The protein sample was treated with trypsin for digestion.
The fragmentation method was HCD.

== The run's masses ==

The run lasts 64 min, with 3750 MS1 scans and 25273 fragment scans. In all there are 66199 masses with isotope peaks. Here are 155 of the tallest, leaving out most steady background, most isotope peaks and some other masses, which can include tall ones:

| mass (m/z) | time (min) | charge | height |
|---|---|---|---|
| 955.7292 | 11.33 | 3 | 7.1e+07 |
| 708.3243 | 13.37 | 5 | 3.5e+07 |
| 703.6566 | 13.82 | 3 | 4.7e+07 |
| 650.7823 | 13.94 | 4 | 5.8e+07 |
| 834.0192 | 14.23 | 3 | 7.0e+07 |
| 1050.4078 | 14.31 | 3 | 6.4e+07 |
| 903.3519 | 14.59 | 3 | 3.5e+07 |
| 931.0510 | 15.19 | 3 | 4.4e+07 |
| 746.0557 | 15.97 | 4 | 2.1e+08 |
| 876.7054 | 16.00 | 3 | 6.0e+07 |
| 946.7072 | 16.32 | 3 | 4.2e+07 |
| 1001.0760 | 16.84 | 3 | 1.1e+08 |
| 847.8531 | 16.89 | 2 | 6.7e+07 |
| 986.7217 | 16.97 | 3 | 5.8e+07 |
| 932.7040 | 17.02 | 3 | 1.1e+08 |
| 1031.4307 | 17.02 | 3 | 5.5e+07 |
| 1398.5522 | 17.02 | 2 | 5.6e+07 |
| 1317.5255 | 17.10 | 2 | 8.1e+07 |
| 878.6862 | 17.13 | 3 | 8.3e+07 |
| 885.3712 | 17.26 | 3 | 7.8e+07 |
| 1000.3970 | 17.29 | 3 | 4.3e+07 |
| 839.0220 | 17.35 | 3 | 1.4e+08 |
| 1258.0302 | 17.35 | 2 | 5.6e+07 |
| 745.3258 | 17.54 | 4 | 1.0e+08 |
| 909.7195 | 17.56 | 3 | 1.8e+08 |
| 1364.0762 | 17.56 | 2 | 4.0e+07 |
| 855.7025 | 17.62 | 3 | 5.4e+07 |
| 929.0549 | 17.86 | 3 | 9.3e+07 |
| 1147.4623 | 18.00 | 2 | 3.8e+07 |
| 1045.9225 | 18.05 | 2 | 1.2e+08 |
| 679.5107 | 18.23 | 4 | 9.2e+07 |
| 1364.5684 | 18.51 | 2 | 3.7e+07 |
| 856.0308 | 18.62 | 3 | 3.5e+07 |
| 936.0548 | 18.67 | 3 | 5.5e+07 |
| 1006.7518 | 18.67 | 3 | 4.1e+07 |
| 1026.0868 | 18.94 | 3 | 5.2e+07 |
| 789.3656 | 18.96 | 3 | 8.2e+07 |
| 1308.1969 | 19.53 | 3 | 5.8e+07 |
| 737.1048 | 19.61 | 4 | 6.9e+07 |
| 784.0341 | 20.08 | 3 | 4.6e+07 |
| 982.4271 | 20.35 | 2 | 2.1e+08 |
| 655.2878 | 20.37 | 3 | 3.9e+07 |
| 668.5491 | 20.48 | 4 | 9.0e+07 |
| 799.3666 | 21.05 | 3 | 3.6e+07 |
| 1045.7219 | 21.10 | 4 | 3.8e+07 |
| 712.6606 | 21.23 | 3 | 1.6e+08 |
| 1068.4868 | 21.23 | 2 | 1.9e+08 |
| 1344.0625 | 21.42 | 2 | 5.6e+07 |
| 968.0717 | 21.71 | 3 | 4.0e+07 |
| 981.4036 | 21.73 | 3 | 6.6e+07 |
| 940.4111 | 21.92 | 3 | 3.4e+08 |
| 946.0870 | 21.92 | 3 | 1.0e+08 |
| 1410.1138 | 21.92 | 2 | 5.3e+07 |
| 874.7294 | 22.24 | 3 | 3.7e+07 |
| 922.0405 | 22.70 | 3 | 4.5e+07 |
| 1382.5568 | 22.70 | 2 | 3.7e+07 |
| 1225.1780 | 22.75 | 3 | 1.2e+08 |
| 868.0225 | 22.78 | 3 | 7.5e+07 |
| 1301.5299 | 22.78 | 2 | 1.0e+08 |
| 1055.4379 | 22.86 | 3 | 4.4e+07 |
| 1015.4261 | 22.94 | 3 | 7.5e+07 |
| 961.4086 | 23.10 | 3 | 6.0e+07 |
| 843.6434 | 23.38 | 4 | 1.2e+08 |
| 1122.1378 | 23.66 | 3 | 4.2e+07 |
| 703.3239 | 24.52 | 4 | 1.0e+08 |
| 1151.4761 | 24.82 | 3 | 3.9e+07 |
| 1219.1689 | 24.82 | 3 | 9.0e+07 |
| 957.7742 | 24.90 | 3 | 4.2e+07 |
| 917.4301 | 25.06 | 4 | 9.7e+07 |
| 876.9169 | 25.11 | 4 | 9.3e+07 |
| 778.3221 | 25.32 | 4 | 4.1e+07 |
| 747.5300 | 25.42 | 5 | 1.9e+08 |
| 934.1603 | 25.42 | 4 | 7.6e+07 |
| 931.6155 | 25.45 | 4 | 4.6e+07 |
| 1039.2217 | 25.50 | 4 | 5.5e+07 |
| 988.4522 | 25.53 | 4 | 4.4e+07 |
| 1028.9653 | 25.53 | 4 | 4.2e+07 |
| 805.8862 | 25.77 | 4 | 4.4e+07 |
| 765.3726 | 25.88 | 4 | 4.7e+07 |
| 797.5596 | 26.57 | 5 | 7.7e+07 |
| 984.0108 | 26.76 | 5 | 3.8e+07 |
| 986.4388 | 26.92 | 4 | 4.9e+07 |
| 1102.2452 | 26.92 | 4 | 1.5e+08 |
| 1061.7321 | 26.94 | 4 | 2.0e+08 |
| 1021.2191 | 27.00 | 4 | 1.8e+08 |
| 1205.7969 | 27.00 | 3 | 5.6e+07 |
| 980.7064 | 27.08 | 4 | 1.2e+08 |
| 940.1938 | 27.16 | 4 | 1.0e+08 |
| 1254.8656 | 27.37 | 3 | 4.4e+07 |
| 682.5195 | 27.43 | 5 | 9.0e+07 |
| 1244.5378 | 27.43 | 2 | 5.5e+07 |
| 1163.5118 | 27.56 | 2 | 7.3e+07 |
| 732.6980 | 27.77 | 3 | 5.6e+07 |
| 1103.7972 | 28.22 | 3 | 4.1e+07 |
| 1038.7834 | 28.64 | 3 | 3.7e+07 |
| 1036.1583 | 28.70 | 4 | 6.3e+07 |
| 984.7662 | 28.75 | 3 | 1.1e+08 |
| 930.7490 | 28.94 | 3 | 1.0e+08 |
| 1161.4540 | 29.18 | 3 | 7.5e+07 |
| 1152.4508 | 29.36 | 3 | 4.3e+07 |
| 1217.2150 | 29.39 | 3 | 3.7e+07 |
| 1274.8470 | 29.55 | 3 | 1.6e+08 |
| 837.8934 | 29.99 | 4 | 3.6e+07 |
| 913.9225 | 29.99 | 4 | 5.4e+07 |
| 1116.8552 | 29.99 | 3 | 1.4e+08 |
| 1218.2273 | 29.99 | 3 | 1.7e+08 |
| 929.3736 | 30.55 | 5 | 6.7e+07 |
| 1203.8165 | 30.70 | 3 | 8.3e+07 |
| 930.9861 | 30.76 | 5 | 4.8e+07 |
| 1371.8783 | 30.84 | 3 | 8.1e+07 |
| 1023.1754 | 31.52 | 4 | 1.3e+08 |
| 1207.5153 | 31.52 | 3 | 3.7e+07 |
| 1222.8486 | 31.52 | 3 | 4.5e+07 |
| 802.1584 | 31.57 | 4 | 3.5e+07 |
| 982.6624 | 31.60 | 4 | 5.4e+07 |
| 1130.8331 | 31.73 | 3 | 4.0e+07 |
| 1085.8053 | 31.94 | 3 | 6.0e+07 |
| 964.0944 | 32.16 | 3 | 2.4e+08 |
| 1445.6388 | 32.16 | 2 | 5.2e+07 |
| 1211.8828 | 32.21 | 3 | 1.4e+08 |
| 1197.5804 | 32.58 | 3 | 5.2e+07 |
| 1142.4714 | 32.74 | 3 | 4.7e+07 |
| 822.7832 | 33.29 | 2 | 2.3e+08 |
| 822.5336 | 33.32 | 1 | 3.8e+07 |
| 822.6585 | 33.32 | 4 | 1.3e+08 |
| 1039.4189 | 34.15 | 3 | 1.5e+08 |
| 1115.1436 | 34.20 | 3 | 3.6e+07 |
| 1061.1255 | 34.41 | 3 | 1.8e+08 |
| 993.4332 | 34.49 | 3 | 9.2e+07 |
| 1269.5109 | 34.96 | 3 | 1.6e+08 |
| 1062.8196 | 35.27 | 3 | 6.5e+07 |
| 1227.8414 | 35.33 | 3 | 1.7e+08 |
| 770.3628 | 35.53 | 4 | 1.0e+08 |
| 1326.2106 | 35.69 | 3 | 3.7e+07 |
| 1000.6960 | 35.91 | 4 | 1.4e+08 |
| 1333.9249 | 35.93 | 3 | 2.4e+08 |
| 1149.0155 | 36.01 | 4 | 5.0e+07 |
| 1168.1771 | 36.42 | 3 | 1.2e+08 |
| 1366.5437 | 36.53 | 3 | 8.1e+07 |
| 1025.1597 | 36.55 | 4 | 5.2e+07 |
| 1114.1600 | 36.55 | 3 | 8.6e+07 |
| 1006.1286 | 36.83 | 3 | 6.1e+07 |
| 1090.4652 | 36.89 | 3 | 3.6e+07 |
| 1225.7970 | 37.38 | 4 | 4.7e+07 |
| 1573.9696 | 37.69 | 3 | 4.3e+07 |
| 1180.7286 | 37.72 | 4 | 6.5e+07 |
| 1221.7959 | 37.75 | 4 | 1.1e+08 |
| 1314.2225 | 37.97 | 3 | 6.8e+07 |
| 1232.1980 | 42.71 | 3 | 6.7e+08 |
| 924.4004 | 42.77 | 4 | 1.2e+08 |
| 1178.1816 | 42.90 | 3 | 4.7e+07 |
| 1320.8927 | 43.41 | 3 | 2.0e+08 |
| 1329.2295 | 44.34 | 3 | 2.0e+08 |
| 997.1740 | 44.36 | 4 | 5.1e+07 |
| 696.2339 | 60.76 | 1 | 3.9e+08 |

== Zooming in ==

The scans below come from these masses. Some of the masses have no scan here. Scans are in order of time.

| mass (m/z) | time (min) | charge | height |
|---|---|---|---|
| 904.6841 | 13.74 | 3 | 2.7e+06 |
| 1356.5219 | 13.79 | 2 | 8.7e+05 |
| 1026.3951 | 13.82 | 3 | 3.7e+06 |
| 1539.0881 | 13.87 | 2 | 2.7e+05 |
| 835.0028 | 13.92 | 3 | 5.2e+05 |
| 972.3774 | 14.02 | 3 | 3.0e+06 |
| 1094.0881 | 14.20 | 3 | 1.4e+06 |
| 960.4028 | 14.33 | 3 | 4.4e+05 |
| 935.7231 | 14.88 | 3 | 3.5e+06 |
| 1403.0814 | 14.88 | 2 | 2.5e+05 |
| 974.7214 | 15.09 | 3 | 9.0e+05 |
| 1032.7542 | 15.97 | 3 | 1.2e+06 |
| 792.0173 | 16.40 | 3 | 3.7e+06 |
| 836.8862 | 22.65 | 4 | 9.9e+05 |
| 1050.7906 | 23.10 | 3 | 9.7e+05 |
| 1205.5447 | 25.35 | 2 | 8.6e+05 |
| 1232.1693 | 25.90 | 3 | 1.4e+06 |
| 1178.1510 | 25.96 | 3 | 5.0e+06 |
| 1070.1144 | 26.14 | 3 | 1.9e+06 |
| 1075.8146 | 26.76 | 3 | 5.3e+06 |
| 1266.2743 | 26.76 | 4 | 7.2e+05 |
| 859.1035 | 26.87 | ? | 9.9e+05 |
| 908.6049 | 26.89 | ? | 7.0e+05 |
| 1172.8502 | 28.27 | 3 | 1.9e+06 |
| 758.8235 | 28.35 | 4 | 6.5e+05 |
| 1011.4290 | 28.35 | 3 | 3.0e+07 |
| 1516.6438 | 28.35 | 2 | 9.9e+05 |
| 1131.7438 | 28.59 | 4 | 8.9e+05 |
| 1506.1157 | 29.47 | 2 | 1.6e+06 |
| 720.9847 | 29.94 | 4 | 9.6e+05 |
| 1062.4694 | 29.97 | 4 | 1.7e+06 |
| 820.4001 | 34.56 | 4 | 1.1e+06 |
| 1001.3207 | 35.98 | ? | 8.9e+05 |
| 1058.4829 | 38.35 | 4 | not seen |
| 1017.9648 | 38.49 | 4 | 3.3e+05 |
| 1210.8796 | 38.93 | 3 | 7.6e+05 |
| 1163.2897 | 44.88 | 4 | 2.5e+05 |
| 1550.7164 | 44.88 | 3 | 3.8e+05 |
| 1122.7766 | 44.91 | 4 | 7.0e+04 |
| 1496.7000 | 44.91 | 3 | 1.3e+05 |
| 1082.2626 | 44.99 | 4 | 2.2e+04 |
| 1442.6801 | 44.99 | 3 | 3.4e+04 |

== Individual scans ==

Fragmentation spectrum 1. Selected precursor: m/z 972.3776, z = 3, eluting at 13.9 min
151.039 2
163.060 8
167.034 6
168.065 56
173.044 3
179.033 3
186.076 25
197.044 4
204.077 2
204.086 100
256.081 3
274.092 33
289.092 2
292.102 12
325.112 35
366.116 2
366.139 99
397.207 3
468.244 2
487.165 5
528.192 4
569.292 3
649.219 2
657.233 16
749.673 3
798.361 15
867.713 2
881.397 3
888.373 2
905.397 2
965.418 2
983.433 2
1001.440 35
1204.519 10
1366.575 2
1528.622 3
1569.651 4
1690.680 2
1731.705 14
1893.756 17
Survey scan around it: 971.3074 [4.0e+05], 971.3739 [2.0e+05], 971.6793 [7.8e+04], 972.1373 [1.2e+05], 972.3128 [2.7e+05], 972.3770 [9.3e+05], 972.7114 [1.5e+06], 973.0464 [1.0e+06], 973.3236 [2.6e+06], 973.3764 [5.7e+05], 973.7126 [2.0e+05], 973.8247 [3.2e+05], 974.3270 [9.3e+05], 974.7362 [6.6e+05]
Best hit: N[Glycan:HexNAc5Hex5NeuAc1]DTASYK
Probability correct: 0.90
Fragment ions:
oxonium HexNAc-2H2O	168.065
oxonium HexNAc-H2O	186.076
oxonium HexNAc	204.086
oxonium NeuAc-H2O	274.092
oxonium NeuAc	292.102
oxonium HexHexNAc	366.139
y3	397.207
y4	468.244
oxonium Hex2HexNAc	528.192
y5	569.292
oxonium HexHexNAcNeuAc	657.233
Y0	798.361
Y1	1001.440
Y2	1204.519
Y3	1366.575
Y4	1528.622
Y5	1690.680

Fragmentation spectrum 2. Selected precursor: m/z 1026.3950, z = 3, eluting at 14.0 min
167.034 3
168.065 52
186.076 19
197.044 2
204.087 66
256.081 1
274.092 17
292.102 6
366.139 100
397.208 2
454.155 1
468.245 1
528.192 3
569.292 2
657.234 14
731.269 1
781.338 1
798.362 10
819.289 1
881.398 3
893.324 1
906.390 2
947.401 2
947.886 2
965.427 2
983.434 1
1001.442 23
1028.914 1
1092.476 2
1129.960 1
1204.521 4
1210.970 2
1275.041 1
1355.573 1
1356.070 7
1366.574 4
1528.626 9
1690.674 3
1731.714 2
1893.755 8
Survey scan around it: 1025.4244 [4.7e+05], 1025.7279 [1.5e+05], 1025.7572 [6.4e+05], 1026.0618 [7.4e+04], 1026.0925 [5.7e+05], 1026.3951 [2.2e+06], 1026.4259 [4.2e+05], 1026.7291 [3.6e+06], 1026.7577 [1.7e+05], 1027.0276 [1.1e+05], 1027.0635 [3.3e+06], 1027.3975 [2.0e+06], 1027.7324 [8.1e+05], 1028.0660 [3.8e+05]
Best hit: N[Glycan:HexNAc5Hex6NeuAc1]DTASYK
Probability correct: 0.90
Fragment ions:
oxonium HexNAc-2H2O	168.065
oxonium HexNAc-H2O	186.076
oxonium HexNAc	204.087
oxonium NeuAc-H2O	274.092
oxonium NeuAc	292.102
oxonium HexHexNAc	366.139
y3	397.208
y4	468.245
oxonium Hex2HexNAc	528.192
y5	569.292
oxonium HexHexNAcNeuAc	657.234
Y0	798.362
Y1	1001.442
Y2	1204.521
Y3	1366.574
Y4	1528.626
Y5	1690.674

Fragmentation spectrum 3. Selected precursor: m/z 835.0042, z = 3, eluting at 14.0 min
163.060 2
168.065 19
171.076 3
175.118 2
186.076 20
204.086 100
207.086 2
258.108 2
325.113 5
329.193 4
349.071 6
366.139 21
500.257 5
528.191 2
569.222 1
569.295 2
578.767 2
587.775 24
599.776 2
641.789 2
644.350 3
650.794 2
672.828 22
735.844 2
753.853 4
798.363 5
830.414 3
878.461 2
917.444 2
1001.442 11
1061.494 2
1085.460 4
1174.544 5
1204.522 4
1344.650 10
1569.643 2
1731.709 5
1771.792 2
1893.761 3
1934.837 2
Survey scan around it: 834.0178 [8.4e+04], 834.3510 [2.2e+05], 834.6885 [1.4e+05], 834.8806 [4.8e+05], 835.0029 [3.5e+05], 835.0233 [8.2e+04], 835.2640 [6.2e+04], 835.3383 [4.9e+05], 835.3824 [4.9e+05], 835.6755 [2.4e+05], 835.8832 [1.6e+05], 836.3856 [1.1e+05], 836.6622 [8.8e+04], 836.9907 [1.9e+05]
Best hit: not identified

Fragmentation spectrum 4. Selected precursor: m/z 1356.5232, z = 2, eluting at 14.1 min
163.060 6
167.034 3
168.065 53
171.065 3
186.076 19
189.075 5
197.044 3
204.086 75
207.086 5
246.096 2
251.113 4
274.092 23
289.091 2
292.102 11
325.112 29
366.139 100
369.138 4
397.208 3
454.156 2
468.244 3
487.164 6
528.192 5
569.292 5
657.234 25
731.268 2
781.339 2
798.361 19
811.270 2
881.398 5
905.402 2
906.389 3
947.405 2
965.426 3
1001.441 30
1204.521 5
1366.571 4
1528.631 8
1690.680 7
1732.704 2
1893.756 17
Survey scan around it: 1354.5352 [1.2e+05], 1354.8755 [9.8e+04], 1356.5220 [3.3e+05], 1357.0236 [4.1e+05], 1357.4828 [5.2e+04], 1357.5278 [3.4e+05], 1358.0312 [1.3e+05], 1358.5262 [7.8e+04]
Best hit: N[Glycan:HexNAc4Hex5NeuAc1]DTASYK
Probability correct: 0.90
Fragment ions:
oxonium HexNAc-2H2O	168.065
oxonium HexNAc-H2O	186.076
oxonium HexNAc	204.086
oxonium NeuAc-H2O	274.092
oxonium NeuAc	292.102
oxonium HexHexNAc	366.139
y3	397.208
y4	468.244
oxonium Hex2HexNAc	528.192
y5	569.292
oxonium HexHexNAcNeuAc	657.234
Y0	798.361
Y1	1001.441
Y2	1204.521
Y3	1366.571
Y4	1528.631
Y5	1690.680

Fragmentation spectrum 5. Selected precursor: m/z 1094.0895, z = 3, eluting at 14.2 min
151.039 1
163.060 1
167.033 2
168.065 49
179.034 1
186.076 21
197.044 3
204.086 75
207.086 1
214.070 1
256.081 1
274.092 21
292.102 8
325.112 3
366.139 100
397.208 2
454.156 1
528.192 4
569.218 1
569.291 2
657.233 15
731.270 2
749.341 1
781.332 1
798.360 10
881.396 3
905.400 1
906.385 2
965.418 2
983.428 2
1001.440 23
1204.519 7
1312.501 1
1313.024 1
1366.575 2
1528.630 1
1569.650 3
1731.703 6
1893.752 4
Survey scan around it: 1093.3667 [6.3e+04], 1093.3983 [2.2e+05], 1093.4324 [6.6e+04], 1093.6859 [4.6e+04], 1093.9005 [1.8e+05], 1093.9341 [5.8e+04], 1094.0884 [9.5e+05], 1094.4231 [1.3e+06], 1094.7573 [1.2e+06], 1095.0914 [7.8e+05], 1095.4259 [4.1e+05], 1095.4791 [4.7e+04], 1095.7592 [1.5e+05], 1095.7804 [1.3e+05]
Best hit: N[Glycan:HexNAc6Hex6NeuAc1]DTASYK
Probability correct: 0.90
Fragment ions:
oxonium HexNAc-2H2O	168.065
oxonium HexNAc-H2O	186.076
oxonium HexNAc	204.086
oxonium NeuAc-H2O	274.092
oxonium NeuAc	292.102
oxonium HexHexNAc	366.139
y3	397.208
oxonium Hex2HexNAc	528.192
y5	569.291
oxonium HexHexNAcNeuAc	657.233
Y0	798.360
Y1	1001.440
Y2	1204.519
Y3	1366.575
Y4	1528.630

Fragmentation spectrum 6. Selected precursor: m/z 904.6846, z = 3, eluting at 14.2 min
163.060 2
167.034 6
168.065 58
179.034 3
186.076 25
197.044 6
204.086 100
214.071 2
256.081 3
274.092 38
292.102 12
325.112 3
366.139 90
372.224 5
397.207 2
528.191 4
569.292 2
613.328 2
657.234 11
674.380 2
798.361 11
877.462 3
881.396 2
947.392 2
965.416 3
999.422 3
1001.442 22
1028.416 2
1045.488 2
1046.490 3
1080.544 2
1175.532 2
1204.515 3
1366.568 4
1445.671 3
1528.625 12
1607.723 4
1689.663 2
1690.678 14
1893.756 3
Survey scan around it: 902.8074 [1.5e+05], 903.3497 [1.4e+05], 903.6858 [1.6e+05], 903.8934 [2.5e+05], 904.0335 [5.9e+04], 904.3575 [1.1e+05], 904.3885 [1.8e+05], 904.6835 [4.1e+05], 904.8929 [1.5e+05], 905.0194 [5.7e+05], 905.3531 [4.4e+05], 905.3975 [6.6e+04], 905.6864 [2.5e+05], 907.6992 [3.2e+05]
Best hit: N[Glycan:HexNAc4Hex5NeuAc1]DTASYK
Probability correct: 0.90
Fragment ions:
oxonium HexNAc-2H2O	168.065
oxonium HexNAc-H2O	186.076
oxonium HexNAc	204.086
oxonium NeuAc-H2O	274.092
oxonium NeuAc	292.102
oxonium HexHexNAc	366.139
y3	397.207
oxonium Hex2HexNAc	528.191
y5	569.292
oxonium HexHexNAcNeuAc	657.234
Y0	798.361
Y1	1001.442
Y2	1204.515
Y3	1366.568
Y4	1528.625
Y5	1690.678

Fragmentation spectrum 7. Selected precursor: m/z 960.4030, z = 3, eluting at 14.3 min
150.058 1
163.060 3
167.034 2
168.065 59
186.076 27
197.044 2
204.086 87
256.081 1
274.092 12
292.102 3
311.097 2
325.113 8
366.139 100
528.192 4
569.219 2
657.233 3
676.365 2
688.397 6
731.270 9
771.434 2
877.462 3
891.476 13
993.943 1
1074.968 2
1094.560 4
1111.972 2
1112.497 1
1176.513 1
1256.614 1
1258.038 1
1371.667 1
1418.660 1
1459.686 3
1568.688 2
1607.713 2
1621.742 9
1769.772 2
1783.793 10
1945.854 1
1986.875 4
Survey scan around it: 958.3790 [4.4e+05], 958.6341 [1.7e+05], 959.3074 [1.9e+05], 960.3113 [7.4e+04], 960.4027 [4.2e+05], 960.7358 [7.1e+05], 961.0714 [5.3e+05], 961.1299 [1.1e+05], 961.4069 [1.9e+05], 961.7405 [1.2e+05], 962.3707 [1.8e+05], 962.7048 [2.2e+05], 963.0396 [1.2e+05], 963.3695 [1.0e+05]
Best hit: unassigned

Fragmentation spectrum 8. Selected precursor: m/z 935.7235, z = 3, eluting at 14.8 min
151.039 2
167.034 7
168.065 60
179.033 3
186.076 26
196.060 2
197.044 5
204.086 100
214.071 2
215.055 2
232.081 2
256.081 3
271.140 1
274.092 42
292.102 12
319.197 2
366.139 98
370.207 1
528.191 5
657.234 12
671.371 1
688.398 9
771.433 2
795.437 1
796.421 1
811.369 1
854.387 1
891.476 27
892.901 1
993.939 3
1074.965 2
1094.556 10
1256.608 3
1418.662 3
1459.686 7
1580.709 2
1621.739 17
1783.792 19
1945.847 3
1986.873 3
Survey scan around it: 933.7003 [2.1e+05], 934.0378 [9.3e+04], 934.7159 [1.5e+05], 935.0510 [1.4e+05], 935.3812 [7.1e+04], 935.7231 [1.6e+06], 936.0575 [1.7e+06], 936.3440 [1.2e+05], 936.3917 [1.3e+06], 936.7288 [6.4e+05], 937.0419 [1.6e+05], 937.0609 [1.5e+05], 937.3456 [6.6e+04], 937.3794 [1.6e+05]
Best hit: VGN[Glycan:HexNAc5Hex5NeuAc1]VTAK
Probability correct: 0.90
Fragment ions:
oxonium HexNAc-2H2O	168.065
oxonium HexNAc-H2O	186.076
oxonium HexNAc	204.086
b3	271.140
oxonium NeuAc-H2O	274.092
oxonium NeuAc	292.102
y3	319.197
oxonium HexHexNAc	366.139
b4	370.207
oxonium Hex2HexNAc	528.191
oxonium HexHexNAcNeuAc	657.234
Y0	688.398
Y1	891.476
Y2	1094.556
Y3	1256.608
Y4	1418.662
Y5	1580.709

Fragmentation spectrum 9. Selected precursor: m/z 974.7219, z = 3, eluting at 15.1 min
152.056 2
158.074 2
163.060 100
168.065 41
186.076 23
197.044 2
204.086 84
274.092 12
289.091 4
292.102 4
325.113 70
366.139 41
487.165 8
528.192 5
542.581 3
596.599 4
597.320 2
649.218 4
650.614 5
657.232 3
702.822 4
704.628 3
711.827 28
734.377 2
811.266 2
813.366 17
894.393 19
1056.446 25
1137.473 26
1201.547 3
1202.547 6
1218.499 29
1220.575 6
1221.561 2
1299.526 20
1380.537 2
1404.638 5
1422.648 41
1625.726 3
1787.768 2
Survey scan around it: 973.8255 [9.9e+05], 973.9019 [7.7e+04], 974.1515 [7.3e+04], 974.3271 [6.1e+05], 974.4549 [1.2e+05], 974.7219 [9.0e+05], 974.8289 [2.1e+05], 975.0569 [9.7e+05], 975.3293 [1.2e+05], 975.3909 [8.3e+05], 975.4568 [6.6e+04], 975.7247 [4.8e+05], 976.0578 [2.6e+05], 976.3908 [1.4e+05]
Best hit: ENQNHSYSLK, glycosylated (about 1703 Da of glycan, composition uncertain)
Probability correct: 0.90
Fragment ions:
oxonium HexNAc-2H2O	168.065
oxonium HexNAc-H2O	186.076
oxonium HexNAc	204.086
oxonium HexHexNAc	366.139
oxonium Hex2HexNAc	528.192
Y2^3+	542.581
Y3^3+	596.599
y5	597.320
Y4^3+	650.614
Y5^3+	704.628
Y1^2+	711.827
y6	734.377
Y2^2+	813.366
Y3^2+	894.393
b9-NH3	1056.446
Y1	1422.648
Y2	1625.726
Y3	1787.768

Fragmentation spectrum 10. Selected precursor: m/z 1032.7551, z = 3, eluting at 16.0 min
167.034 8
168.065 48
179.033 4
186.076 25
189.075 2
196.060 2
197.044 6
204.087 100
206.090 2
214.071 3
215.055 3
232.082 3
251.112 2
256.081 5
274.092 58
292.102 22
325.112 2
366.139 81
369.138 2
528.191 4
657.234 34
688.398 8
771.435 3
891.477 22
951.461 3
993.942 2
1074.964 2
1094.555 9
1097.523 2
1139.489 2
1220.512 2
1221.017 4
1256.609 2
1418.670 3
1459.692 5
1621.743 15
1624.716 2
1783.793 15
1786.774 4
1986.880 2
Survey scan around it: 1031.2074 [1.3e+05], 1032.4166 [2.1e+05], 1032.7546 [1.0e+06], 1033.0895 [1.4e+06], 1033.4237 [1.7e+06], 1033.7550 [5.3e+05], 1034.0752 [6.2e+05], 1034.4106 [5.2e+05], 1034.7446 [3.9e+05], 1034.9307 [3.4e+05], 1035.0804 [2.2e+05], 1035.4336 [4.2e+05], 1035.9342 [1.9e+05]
Best hit: no reliable match

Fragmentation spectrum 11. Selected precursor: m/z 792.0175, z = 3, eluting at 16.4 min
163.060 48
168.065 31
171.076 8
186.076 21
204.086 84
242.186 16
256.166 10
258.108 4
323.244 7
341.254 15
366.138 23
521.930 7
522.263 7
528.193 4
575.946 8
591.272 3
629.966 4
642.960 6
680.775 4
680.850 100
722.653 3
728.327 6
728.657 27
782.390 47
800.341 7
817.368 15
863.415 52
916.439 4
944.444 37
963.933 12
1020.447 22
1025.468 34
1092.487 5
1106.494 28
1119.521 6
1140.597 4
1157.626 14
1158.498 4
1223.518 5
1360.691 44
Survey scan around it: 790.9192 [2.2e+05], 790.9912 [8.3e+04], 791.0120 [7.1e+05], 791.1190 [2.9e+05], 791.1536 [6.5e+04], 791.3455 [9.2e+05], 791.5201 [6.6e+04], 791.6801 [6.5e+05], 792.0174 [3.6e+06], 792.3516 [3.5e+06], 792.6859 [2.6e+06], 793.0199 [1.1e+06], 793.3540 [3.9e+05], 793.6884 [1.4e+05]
Best hit: LKVPESENN[Glycan:HexNAc2Hex5]K
Probability correct: 0.90
Fragment ions:
oxonium HexNAc-2H2O	168.065
oxonium HexNAc-H2O	186.076
oxonium HexNAc	204.086
b2	242.186
b3-H2O	323.244
b3	341.254
oxonium HexHexNAc	366.138
Y2^3+	521.930
Y2^3+ isotope	522.263
oxonium Hex2HexNAc	528.193
Y3^3+	575.946
y5	591.272
Y4^3+	629.966
Y1^2+	680.850
Y2^2+	782.390
y7-NH3	800.341
y7	817.368
Y3^2+	863.415
y8	916.439
Y4^2+	944.444
Y5^2+	1025.468
Y1	1360.691

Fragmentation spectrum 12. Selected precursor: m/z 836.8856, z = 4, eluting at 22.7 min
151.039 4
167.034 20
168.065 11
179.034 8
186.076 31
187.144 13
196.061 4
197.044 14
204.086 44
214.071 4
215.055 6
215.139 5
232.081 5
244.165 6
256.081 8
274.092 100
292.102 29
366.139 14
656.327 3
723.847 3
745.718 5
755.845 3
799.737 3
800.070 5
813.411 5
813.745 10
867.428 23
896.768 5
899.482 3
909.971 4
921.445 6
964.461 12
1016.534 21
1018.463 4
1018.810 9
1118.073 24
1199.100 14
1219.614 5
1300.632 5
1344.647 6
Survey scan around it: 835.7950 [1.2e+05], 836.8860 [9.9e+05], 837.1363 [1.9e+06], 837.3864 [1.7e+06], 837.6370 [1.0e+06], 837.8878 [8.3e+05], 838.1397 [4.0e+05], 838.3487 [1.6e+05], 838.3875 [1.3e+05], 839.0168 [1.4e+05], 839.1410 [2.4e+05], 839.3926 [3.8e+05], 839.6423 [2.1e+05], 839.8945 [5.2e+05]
Best hit: no reliable match

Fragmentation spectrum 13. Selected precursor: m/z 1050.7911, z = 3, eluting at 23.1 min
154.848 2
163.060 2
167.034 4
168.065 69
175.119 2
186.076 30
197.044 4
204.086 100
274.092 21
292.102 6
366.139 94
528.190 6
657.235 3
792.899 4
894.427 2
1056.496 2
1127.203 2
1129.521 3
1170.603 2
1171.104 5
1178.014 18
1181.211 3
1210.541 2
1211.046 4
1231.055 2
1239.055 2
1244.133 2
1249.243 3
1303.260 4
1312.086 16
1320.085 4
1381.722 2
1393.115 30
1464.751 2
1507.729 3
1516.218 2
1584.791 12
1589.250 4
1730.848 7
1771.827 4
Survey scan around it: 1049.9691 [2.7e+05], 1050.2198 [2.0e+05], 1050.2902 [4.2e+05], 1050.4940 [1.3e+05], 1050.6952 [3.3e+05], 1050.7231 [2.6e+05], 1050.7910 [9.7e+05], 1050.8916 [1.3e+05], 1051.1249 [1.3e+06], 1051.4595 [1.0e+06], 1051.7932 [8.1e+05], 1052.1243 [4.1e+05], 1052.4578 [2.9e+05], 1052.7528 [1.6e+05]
Best hit: unknown

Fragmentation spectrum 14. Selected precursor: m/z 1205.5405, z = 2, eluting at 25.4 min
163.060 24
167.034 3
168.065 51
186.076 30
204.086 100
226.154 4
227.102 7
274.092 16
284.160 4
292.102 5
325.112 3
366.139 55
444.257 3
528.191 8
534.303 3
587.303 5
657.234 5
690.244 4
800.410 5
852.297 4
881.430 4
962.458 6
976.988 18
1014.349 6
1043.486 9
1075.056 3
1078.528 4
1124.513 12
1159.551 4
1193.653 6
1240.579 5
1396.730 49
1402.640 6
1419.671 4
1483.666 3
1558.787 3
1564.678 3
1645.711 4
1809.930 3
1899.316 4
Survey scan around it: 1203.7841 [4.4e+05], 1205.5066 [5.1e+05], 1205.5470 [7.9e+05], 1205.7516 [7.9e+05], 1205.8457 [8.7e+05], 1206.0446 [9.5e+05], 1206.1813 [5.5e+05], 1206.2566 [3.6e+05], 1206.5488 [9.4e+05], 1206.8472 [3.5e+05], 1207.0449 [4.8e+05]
Best hit: not identified

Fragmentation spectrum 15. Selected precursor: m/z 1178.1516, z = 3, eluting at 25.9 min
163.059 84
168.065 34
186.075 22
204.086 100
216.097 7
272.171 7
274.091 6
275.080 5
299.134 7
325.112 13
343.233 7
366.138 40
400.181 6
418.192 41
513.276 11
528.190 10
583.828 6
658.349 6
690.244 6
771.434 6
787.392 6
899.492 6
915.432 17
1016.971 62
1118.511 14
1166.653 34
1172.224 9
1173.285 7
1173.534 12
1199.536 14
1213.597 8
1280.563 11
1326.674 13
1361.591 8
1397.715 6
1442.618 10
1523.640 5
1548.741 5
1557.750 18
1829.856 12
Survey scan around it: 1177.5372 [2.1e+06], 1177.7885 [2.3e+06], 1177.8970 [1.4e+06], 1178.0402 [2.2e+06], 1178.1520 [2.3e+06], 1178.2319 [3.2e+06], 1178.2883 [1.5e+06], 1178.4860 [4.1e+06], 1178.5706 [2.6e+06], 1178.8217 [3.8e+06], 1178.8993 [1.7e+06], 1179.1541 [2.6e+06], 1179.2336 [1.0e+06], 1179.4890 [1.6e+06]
Best hit: NC[Carbamidomethyl]SAAC[Carbamidomethyl]PGLQLSNNPVK, glycosylated (about 1703 Da of glycan, composition uncertain)
Probability correct: 0.90
Fragment ions:
oxonium HexNAc-2H2O	168.065
oxonium HexNAc-H2O	186.075
oxonium HexNAc	204.086
b2	275.080
y3	343.233
oxonium HexHexNAc	366.138
oxonium Hex2HexNAc	528.190
y11^2+	583.828
y6	658.349
y7	771.434
y8	899.492
Y0^2+	915.432
Y1^2+	1016.971
Y2^2+	1118.511
y11	1166.653
Y3^2+	1199.536
Y4^2+	1280.563
y12	1326.674
Y5^2+	1361.591
y13	1397.715
Y0	1829.856

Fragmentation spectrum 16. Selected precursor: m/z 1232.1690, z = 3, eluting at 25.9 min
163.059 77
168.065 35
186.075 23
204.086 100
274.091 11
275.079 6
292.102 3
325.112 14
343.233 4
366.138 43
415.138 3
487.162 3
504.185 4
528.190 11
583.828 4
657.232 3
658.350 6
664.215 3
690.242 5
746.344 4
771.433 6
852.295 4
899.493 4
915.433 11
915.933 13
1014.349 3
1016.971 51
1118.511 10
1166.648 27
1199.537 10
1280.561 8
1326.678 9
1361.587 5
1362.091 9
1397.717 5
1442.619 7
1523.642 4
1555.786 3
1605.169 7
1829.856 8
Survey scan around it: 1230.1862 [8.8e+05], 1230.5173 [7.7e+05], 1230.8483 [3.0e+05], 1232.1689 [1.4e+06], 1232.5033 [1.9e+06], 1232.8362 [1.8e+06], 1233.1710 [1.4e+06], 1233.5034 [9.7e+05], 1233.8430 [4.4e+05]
Best hit: NC[Carbamidomethyl]SAAC[Carbamidomethyl]PGLQLSNNPVK carrying about 1865 Da of N-glycan of unsettled composition
Probability correct: 0.90
Fragment ions:
oxonium HexNAc-2H2O	168.065
oxonium HexNAc-H2O	186.075
oxonium HexNAc	204.086
b2	275.079
y3	343.233
oxonium HexHexNAc	366.138
b4-H2O	415.138
b5-NH3	487.162
b5	504.185
oxonium Hex2HexNAc	528.190
y11^2+	583.828
y6	658.350
b6	664.215
y7	771.433
y8	899.493
Y0^2+	915.433
Y0^2+ isotope	915.933
Y1^2+	1016.971
Y2^2+	1118.511
y11	1166.648
Y3^2+	1199.537
Y4^2+	1280.561
y12	1326.678
Y5^2+	1361.587
Y5^2+ isotope	1362.091
y13	1397.717
y15	1555.786
Y0	1829.856

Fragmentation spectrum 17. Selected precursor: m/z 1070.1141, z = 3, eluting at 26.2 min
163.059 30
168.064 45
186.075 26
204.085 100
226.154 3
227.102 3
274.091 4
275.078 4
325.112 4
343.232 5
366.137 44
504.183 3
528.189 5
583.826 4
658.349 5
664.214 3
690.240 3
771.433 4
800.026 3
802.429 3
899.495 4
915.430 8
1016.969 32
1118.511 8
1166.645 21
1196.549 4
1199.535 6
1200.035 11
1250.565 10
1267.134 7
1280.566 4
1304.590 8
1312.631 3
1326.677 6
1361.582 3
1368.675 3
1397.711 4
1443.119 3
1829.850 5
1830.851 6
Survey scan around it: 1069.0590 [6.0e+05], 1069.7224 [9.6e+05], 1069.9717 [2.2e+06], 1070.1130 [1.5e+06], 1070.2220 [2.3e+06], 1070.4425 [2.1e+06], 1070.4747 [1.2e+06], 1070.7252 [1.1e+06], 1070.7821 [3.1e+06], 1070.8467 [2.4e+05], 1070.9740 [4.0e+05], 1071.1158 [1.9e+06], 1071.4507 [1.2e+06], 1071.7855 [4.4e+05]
Best hit: NC[Carbamidomethyl]SAAC[Carbamidomethyl]PGLQLSNNPVK with an N-glycan of about 1378 Da, composition not settled
Probability correct: 0.90
Fragment ions:
oxonium HexNAc-2H2O	168.064
oxonium HexNAc-H2O	186.075
oxonium HexNAc	204.085
b2	275.078
y3	343.232
oxonium HexHexNAc	366.137
b5	504.183
oxonium Hex2HexNAc	528.189
y11^2+	583.826
y6	658.349
b6	664.214
y7	771.433
Y3^3+	800.026
y8	899.495
Y0^2+	915.430
Y1^2+	1016.969
Y2^2+	1118.511
y11	1166.645
Y3^2+	1199.535
Y3^2+ isotope	1200.035
Y4^2+	1280.566
y12	1326.677
Y5^2+	1361.582
y13	1397.711
Y0	1829.850
Y0 isotope	1830.851

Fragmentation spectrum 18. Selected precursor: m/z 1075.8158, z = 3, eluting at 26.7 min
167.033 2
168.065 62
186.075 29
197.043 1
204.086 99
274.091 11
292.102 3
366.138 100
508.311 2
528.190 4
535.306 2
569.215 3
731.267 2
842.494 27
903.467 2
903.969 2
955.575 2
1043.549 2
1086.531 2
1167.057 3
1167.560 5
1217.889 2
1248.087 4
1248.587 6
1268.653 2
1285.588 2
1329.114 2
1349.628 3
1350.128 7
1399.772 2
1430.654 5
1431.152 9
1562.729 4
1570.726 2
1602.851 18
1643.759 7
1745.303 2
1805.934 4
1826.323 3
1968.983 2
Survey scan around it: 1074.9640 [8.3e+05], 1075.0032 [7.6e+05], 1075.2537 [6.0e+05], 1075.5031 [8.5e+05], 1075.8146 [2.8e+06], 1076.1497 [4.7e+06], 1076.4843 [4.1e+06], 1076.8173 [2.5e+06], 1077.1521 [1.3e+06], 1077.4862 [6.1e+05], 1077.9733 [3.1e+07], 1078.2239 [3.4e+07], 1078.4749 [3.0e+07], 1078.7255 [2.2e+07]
Best hit: ASNATLPPITVTSK, glycosylated (about 1826 Da of glycan, composition uncertain)
Probability correct: 0.90
Fragment ions:
oxonium HexNAc-2H2O	168.065
oxonium HexNAc-H2O	186.075
oxonium HexNAc	204.086
oxonium HexHexNAc	366.138
internal PPITV	508.311
oxonium Hex2HexNAc	528.190
y5	535.306
y8	842.494
Y2^2+	903.467
Y2^2+ isotope	903.969
y9	955.575
Y0	1399.772
Y1	1602.851
Y2	1805.934

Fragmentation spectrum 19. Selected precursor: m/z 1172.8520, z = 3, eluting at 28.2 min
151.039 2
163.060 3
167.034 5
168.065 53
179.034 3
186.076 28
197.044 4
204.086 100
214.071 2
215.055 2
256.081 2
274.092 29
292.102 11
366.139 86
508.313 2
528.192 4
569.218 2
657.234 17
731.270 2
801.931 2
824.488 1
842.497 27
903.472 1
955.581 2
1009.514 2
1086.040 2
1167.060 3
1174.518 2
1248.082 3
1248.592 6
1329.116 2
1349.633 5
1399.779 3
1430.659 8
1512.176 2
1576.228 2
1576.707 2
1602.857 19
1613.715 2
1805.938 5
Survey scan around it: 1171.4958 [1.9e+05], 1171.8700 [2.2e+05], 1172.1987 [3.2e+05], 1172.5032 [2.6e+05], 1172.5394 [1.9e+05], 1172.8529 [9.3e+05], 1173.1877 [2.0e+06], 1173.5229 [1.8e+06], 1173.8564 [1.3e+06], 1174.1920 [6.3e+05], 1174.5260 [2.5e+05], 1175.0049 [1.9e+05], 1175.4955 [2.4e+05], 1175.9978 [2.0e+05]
Best hit: unidentified

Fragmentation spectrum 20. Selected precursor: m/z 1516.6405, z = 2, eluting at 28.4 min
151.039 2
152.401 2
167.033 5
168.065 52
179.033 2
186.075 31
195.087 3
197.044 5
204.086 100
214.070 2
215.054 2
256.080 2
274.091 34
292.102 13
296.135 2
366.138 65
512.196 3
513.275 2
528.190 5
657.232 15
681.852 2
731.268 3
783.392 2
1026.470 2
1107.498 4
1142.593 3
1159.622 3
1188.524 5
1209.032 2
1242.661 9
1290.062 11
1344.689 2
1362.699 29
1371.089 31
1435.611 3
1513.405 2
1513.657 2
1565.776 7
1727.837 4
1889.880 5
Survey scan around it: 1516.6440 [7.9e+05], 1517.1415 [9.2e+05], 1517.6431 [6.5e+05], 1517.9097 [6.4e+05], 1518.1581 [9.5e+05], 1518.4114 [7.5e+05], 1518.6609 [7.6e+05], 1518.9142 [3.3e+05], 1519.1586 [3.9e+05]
Best hit: GHTLTLNFTR plus an N-glycan near 1873 Da; its composition is open
Probability correct: 0.90
Fragment ions:
oxonium HexNAc-2H2O	168.065
oxonium HexNAc-H2O	186.075
b2	195.087
oxonium HexNAc	204.086
oxonium NeuAc-H2O	274.091
oxonium NeuAc	292.102
b3	296.135
oxonium HexHexNAc	366.138
oxonium Hex2HexNAc	528.190
oxonium HexHexNAcNeuAc	657.232
Y1^2+	681.852
Y2^2+	783.392
Y5^2+	1026.470
Y0	1159.622
Y1	1362.699
Y2	1565.776
Y3	1727.837
Y4	1889.880

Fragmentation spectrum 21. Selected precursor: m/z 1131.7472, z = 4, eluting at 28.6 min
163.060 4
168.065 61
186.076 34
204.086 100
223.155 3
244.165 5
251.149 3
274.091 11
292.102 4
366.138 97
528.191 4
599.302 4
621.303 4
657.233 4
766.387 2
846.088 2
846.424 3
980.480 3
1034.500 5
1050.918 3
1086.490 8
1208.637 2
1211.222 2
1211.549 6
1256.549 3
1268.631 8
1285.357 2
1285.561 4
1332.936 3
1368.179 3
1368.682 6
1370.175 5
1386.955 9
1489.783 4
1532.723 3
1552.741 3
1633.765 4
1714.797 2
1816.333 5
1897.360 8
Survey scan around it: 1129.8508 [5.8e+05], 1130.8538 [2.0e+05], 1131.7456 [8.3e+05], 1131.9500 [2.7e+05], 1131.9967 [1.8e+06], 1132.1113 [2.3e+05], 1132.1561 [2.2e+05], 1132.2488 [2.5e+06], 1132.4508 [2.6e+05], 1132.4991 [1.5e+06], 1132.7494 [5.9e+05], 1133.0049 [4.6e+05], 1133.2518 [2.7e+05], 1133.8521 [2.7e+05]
Best hit: HIWSLEISNKPNVSEPEEPK with an N-glycan of about 2191 Da, composition not settled
Probability correct: 0.90
Fragment ions:
oxonium HexNAc-2H2O	168.065
oxonium HexNAc-H2O	186.076
oxonium HexNAc	204.086
a2	223.155
y2	244.165
b2	251.149
oxonium HexHexNAc	366.138
oxonium Hex2HexNAc	528.191
y5	599.302
b6	766.387
Y1^3+	846.088
Y1^3+ isotope	846.424
b10	1208.637
Y1^2+	1268.631
Y2^2+	1370.175

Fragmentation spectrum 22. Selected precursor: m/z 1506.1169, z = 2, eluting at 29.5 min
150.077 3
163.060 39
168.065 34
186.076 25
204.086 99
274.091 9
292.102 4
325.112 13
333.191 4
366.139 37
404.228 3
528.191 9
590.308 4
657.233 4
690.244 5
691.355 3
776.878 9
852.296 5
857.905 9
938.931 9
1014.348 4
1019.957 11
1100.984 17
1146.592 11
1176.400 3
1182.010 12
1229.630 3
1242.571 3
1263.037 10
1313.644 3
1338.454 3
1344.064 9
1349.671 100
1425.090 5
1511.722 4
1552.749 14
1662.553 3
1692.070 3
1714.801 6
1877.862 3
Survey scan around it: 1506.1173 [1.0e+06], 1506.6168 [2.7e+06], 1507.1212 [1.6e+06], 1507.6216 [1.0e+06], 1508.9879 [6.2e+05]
Best hit: VINETWAWK carrying about 1865 Da of N-glycan of unsettled composition
Probability correct: 0.90
Fragment ions:
oxonium HexNAc-2H2O	168.065
oxonium HexNAc-H2O	186.076
oxonium HexNAc	204.086
y2	333.191
oxonium HexHexNAc	366.139
y3	404.228
oxonium Hex2HexNAc	528.191
y4	590.308
y5	691.355
Y2^2+	776.878
Y3^2+	857.905
Y4^2+	938.931
Y5^2+	1019.957
Y0	1146.592
Y1	1349.671
Y2	1552.749
Y3	1714.801

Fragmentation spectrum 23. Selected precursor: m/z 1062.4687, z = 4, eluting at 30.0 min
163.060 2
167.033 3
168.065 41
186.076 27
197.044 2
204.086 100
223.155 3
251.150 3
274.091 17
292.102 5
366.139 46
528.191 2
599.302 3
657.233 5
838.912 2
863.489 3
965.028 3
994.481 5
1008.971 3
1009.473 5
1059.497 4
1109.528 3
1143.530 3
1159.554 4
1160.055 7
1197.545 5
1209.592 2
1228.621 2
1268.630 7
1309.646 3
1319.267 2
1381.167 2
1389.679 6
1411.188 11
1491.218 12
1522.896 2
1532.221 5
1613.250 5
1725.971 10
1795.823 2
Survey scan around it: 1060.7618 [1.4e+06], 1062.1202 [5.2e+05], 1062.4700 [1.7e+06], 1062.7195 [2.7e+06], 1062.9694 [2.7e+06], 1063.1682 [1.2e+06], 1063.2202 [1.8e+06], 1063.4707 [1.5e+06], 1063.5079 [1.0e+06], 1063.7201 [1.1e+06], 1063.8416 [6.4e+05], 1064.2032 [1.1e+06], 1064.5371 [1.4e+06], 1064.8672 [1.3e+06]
Best hit: no peptide assigned

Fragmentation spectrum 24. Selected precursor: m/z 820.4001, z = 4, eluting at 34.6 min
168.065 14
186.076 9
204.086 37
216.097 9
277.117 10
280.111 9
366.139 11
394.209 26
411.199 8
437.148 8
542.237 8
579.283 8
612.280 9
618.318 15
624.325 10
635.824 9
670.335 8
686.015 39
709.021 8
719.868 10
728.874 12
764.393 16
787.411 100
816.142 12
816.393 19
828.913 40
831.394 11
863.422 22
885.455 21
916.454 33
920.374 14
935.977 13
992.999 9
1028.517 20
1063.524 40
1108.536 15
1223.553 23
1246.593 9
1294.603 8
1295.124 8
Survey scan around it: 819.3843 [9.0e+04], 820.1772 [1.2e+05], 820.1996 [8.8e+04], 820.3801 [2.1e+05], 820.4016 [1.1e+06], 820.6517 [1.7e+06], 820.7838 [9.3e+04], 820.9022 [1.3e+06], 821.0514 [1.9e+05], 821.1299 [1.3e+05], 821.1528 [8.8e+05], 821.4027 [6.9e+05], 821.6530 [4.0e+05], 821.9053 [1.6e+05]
Best hit: ISAEKAYHEQLSVAEITNAC[Carbamidomethyl]FEPANQMVK
Probability correct: 0.90
Fragment ions:
internal TN	216.097
internal FE	277.117
y7^2+	394.209
internal PANQ	411.199
internal C[Carbamidomethyl]FE	437.148
internal PANQM	542.237
b10^2+	579.283
y10^2+	612.280
b17^3+	624.325
b11^2+	635.824
b12-H2O^2+	670.335
b19^3+	686.015
b13-H2O^2+	719.868
b13^2+	728.874
b14^2+	764.393
y7	787.411
parent-NH3^4+	816.142
parent-NH3^4+ isotope	816.393
b15^2+	828.913
b22^3+	831.394
b16^2+	885.455
y8	916.454
b17^2+	935.977
b18^2+	992.999
b19^2+	1028.517
y9	1063.524
b20^2+	1108.536
y10	1223.553
b22^2+	1246.593
b23^2+	1295.124

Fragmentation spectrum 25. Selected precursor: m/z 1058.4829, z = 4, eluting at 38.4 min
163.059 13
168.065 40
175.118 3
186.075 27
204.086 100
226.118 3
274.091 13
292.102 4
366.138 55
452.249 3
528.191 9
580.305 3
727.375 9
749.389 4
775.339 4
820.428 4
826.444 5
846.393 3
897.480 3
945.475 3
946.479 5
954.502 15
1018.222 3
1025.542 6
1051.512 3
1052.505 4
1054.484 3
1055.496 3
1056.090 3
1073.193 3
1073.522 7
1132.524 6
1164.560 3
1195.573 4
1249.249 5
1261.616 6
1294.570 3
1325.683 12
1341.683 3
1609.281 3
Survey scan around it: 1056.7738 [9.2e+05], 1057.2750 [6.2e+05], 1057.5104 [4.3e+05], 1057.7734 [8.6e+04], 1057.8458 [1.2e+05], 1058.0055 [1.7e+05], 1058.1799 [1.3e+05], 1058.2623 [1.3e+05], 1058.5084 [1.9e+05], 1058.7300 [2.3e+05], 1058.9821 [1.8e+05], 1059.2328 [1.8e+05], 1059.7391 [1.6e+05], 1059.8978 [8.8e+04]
Best hit: no peptide assigned

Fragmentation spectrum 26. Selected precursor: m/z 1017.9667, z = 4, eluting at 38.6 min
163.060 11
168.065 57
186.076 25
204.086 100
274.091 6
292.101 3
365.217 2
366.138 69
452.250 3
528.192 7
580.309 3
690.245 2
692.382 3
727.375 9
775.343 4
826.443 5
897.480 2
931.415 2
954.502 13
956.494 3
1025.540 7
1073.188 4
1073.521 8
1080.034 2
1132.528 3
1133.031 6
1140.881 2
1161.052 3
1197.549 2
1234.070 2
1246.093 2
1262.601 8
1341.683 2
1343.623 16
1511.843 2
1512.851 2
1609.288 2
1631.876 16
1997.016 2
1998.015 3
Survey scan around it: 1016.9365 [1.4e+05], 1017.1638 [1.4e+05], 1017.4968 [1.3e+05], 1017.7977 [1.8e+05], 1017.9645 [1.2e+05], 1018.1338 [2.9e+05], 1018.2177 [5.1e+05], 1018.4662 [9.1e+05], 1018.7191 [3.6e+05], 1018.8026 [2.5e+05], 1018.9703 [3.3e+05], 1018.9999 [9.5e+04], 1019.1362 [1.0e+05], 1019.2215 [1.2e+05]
Best hit: GHHVSQEPWNSSITLTSQAGAVFQSFAK carrying about 1054 Da of N-glycan of unsettled composition
Probability correct: 0.90
Fragment ions:
oxonium HexNAc-2H2O	168.065
oxonium HexNAc-H2O	186.076
oxonium HexNAc	204.086
y3	365.217
oxonium HexHexNAc	366.138
y4	452.250
oxonium Hex2HexNAc	528.192
y5	580.309
y6	727.375
b7	775.343
y7	826.443
y8	897.480
y9	954.502
y10	1025.540
Y1^3+	1073.188
Y1^3+ isotope	1073.521
Y2^3+	1140.881
y13	1341.683
Y1^2+	1609.288

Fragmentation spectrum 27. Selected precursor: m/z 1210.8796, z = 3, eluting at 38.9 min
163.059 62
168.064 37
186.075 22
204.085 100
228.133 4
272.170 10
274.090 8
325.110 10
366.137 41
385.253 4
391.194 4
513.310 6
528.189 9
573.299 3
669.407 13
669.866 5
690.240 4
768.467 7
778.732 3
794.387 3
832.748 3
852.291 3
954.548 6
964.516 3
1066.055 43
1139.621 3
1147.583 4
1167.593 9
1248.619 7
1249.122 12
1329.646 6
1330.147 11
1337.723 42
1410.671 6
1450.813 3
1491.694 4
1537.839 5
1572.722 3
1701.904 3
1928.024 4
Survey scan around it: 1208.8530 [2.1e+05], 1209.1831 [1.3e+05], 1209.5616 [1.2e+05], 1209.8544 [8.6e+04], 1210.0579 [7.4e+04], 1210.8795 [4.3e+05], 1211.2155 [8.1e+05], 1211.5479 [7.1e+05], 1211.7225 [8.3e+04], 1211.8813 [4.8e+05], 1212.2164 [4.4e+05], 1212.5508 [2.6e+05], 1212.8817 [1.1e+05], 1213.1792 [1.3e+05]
Best hit: LNYSLPTGQWVGVQLPR plus an N-glycan near 1703 Da; its composition is open
Probability correct: 0.90
Fragment ions:
oxonium HexNAc-2H2O	168.064
oxonium HexNAc-H2O	186.075
oxonium HexNAc	204.085
b2	228.133
y2	272.170
oxonium HexHexNAc	366.137
y3	385.253
b3	391.194
y4	513.310
oxonium Hex2HexNAc	528.189
b5-H2O	573.299
y7	768.467
Y2^3+	778.732
Y3^3+	832.748
y8	954.548
Y0^2+	964.516
Y1^2+	1066.055
y10	1139.621
Y2^2+	1167.593
Y3^2+	1248.619
Y3^2+ isotope	1249.122
Y4^2+	1329.646
Y4^2+ isotope	1330.147
y12	1337.723
Y5^2+	1410.671
y13	1450.813
y14	1537.839
Y0	1928.024

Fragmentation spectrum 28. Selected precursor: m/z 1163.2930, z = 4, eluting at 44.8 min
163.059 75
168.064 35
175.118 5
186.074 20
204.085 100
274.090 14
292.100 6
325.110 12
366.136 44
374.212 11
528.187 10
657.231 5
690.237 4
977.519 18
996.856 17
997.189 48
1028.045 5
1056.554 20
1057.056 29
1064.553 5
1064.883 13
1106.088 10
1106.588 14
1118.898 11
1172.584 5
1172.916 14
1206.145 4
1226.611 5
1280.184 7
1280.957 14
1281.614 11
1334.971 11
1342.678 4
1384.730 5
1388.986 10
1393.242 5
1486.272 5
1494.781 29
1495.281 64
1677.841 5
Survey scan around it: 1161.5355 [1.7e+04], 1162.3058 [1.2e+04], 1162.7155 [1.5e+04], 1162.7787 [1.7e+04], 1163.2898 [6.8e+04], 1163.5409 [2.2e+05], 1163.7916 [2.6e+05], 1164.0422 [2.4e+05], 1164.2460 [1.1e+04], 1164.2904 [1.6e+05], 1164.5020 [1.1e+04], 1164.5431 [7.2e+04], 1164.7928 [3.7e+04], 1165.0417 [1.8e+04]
Best hit: LNFSLVGTPLSAFGNLRPVLAEDAQR with an N-glycan of about 1865 Da, composition not settled
Probability correct: 0.90
Fragment ions:
oxonium HexNAc-2H2O	168.064
y1	175.118
oxonium HexNAc-H2O	186.074
oxonium HexNAc	204.085
oxonium HexHexNAc	366.136
y3	374.212
oxonium Hex2HexNAc	528.187
y18^2+	977.519
Y1^3+	996.856
Y1^3+ isotope	997.189
y19^2+	1028.045
y20^2+	1056.554
y20^2+ isotope	1057.056
Y2^3+	1064.553
Y2^3+ isotope	1064.883
y21^2+	1106.088
y21^2+ isotope	1106.588
Y4^3+	1172.584
Y4^3+ isotope	1172.916
y23^2+	1206.145
Y5^3+	1226.611
Y0^2+	1393.242
Y1^2+	1494.781
Y1^2+ isotope	1495.281

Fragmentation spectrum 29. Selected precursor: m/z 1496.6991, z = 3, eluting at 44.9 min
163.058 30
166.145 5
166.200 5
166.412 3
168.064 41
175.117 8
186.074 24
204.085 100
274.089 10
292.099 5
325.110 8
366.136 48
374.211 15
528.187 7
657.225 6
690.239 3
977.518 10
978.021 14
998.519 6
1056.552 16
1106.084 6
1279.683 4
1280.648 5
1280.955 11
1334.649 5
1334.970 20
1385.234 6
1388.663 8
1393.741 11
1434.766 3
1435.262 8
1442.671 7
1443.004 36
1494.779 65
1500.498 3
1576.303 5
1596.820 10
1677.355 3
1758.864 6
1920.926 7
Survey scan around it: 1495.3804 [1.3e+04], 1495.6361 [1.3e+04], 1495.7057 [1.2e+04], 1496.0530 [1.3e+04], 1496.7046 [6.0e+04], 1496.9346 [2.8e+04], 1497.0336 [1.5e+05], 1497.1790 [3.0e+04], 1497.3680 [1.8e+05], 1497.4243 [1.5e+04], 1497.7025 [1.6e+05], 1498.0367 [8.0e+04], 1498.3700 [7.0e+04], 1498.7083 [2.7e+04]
Best hit: LNFSLVGTPLSAFGNLRPVLAEDAQR plus an N-glycan near 1703 Da; its composition is open
Probability correct: 0.90
Fragment ions:
oxonium HexNAc-2H2O	168.064
y1	175.117
oxonium HexNAc-H2O	186.074
oxonium HexNAc	204.085
oxonium HexHexNAc	366.136
y3	374.211
oxonium Hex2HexNAc	528.187
y18^2+	977.518
y18^2+ isotope	978.021
y9	998.519
y20^2+	1056.552
y21^2+	1106.084
y24^2+	1279.683
Y1^2+	1494.779
Y3^2+	1677.355

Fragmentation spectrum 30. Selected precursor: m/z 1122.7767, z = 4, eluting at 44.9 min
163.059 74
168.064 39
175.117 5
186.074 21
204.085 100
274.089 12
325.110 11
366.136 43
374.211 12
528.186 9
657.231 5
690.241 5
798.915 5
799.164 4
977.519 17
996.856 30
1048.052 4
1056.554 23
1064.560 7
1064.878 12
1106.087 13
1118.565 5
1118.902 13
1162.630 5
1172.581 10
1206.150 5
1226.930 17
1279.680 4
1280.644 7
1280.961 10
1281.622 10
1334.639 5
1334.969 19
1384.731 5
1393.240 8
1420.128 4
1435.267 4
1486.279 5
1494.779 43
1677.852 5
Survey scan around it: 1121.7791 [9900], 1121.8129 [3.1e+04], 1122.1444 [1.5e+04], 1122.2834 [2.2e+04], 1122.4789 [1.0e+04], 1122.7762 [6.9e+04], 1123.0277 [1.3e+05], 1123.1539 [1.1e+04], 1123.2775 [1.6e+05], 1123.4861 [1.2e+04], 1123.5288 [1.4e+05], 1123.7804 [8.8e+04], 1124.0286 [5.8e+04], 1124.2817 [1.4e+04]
Best hit: LNFSLVGTPLSAFGNLRPVLAEDAQR carrying about 1703 Da of N-glycan of unsettled composition
Probability correct: 0.90
Fragment ions:
oxonium HexNAc-2H2O	168.064
y1	175.117
oxonium HexNAc-H2O	186.074
oxonium HexNAc	204.085
oxonium HexHexNAc	366.136
y3	374.211
oxonium Hex2HexNAc	528.186
y18^2+	977.519
Y1^3+	996.856
y20^2+	1056.554
y21^2+	1106.087
Y3^3+	1118.565
Y3^3+ isotope	1118.902
y22^2+	1162.630
Y4^3+	1172.581
y23^2+	1206.150
y24^2+	1279.680
Y0^2+	1393.240
Y1^2+	1494.779

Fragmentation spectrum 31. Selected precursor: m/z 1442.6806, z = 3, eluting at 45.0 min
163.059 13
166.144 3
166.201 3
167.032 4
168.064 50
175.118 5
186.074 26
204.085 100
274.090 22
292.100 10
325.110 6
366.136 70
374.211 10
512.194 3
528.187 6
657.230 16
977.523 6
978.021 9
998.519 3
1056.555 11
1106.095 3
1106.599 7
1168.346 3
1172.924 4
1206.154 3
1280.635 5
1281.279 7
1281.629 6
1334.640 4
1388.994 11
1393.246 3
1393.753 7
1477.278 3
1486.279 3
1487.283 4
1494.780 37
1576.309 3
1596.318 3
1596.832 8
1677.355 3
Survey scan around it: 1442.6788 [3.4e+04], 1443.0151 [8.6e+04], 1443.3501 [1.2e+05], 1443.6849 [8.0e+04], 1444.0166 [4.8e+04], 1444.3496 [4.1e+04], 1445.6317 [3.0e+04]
Best hit: LNFSLVGTPLSAFGNLRPVLAEDAQR carrying about 1541 Da of N-glycan of unsettled composition
Probability correct: 0.90
Fragment ions:
oxonium HexNAc-2H2O	168.064
y1	175.118
oxonium HexNAc-H2O	186.074
oxonium HexNAc	204.085
oxonium HexHexNAc	366.136
y3	374.211
oxonium Hex2HexNAc	528.187
y18^2+	977.523
y18^2+ isotope	978.021
y9	998.519
y20^2+	1056.555
y21^2+	1106.095
y21^2+ isotope	1106.599
y23^2+	1206.154
Y0^2+	1393.246
Y0^2+ isotope	1393.753
Y1^2+	1494.780
Y2^2+	1596.318
Y2^2+ isotope	1596.832
Y3^2+	1677.355

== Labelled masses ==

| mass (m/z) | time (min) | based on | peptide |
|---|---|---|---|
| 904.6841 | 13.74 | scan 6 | N[Glycan:HexNAc4Hex5NeuAc1]DTASYK |
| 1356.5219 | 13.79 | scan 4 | N[Glycan:HexNAc4Hex5NeuAc1]DTASYK |
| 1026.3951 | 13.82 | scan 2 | N[Glycan:HexNAc5Hex6NeuAc1]DTASYK |
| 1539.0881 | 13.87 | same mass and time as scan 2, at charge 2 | N[Glycan:HexNAc5Hex6NeuAc1]DTASYK |
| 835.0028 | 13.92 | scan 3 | unassigned |
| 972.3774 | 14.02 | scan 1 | N[Glycan:HexNAc5Hex5NeuAc1]DTASYK |
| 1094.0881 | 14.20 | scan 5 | N[Glycan:HexNAc6Hex6NeuAc1]DTASYK |
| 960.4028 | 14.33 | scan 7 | unassigned |
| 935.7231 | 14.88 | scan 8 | VGN[Glycan:HexNAc5Hex5NeuAc1]VTAK |
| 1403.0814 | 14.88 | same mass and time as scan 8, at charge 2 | VGN[Glycan:HexNAc5Hex5NeuAc1]VTAK |
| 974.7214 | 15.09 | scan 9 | ENQNHSYSLK plus an N-glycan near 1703 Da; its composition is open |
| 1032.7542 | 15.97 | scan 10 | unassigned |
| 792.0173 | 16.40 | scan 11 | LKVPESENN[Glycan:HexNAc2Hex5]K |
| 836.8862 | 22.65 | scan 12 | unassigned |
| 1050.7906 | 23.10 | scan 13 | unassigned |
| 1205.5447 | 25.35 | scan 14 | unassigned |
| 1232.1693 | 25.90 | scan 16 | NC[Carbamidomethyl]SAAC[Carbamidomethyl]PGLQLSNNPVK with an N-glycan of about 1865 Da, composition not settled |
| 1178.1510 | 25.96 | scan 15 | NC[Carbamidomethyl]SAAC[Carbamidomethyl]PGLQLSNNPVK carrying about 1703 Da of N-glycan of unsettled composition |
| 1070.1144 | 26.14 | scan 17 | NC[Carbamidomethyl]SAAC[Carbamidomethyl]PGLQLSNNPVK with an N-glycan of about 1378 Da, composition not settled |
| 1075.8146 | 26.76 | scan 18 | ASNATLPPITVTSK plus an N-glycan near 1826 Da; its composition is open |
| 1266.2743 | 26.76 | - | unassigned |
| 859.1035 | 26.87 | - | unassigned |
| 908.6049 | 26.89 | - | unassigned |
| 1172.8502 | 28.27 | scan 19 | unassigned |
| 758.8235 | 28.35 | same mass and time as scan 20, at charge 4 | GHTLTLNFTR carrying about 1873 Da of N-glycan of unsettled composition |
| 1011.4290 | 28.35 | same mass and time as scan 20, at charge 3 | GHTLTLNFTR with an N-glycan of about 1873 Da, composition not settled |
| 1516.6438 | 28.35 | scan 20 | GHTLTLNFTR, glycosylated (about 1873 Da of glycan, composition uncertain) |
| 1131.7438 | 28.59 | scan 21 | HIWSLEISNKPNVSEPEEPK, glycosylated (about 2191 Da of glycan, composition uncertain) |
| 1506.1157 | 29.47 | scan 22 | VINETWAWK with an N-glycan of about 1865 Da, composition not settled |
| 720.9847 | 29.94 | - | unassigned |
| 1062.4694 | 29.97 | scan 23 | unassigned |
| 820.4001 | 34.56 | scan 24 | ISAEKAYHEQLSVAEITNAC[Carbamidomethyl]FEPANQMVK |
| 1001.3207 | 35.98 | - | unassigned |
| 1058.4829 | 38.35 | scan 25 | unassigned |
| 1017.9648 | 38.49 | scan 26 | GHHVSQEPWNSSITLTSQAGAVFQSFAK, glycosylated (about 1054 Da of glycan, composition uncertain) |
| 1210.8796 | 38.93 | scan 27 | LNYSLPTGQWVGVQLPR carrying about 1703 Da of N-glycan of unsettled composition |
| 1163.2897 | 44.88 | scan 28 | LNFSLVGTPLSAFGNLRPVLAEDAQR, glycosylated (about 1865 Da of glycan, composition uncertain) |
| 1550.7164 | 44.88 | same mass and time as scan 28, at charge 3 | LNFSLVGTPLSAFGNLRPVLAEDAQR plus an N-glycan near 1865 Da; its composition is open |
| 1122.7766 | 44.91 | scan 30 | LNFSLVGTPLSAFGNLRPVLAEDAQR, glycosylated (about 1703 Da of glycan, composition uncertain) |
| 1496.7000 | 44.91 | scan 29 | LNFSLVGTPLSAFGNLRPVLAEDAQR, glycosylated (about 1703 Da of glycan, composition uncertain) |
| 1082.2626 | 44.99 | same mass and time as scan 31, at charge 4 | LNFSLVGTPLSAFGNLRPVLAEDAQR with an N-glycan of about 1541 Da, composition not settled |
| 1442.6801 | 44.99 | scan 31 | LNFSLVGTPLSAFGNLRPVLAEDAQR plus an N-glycan near 1541 Da; its composition is open |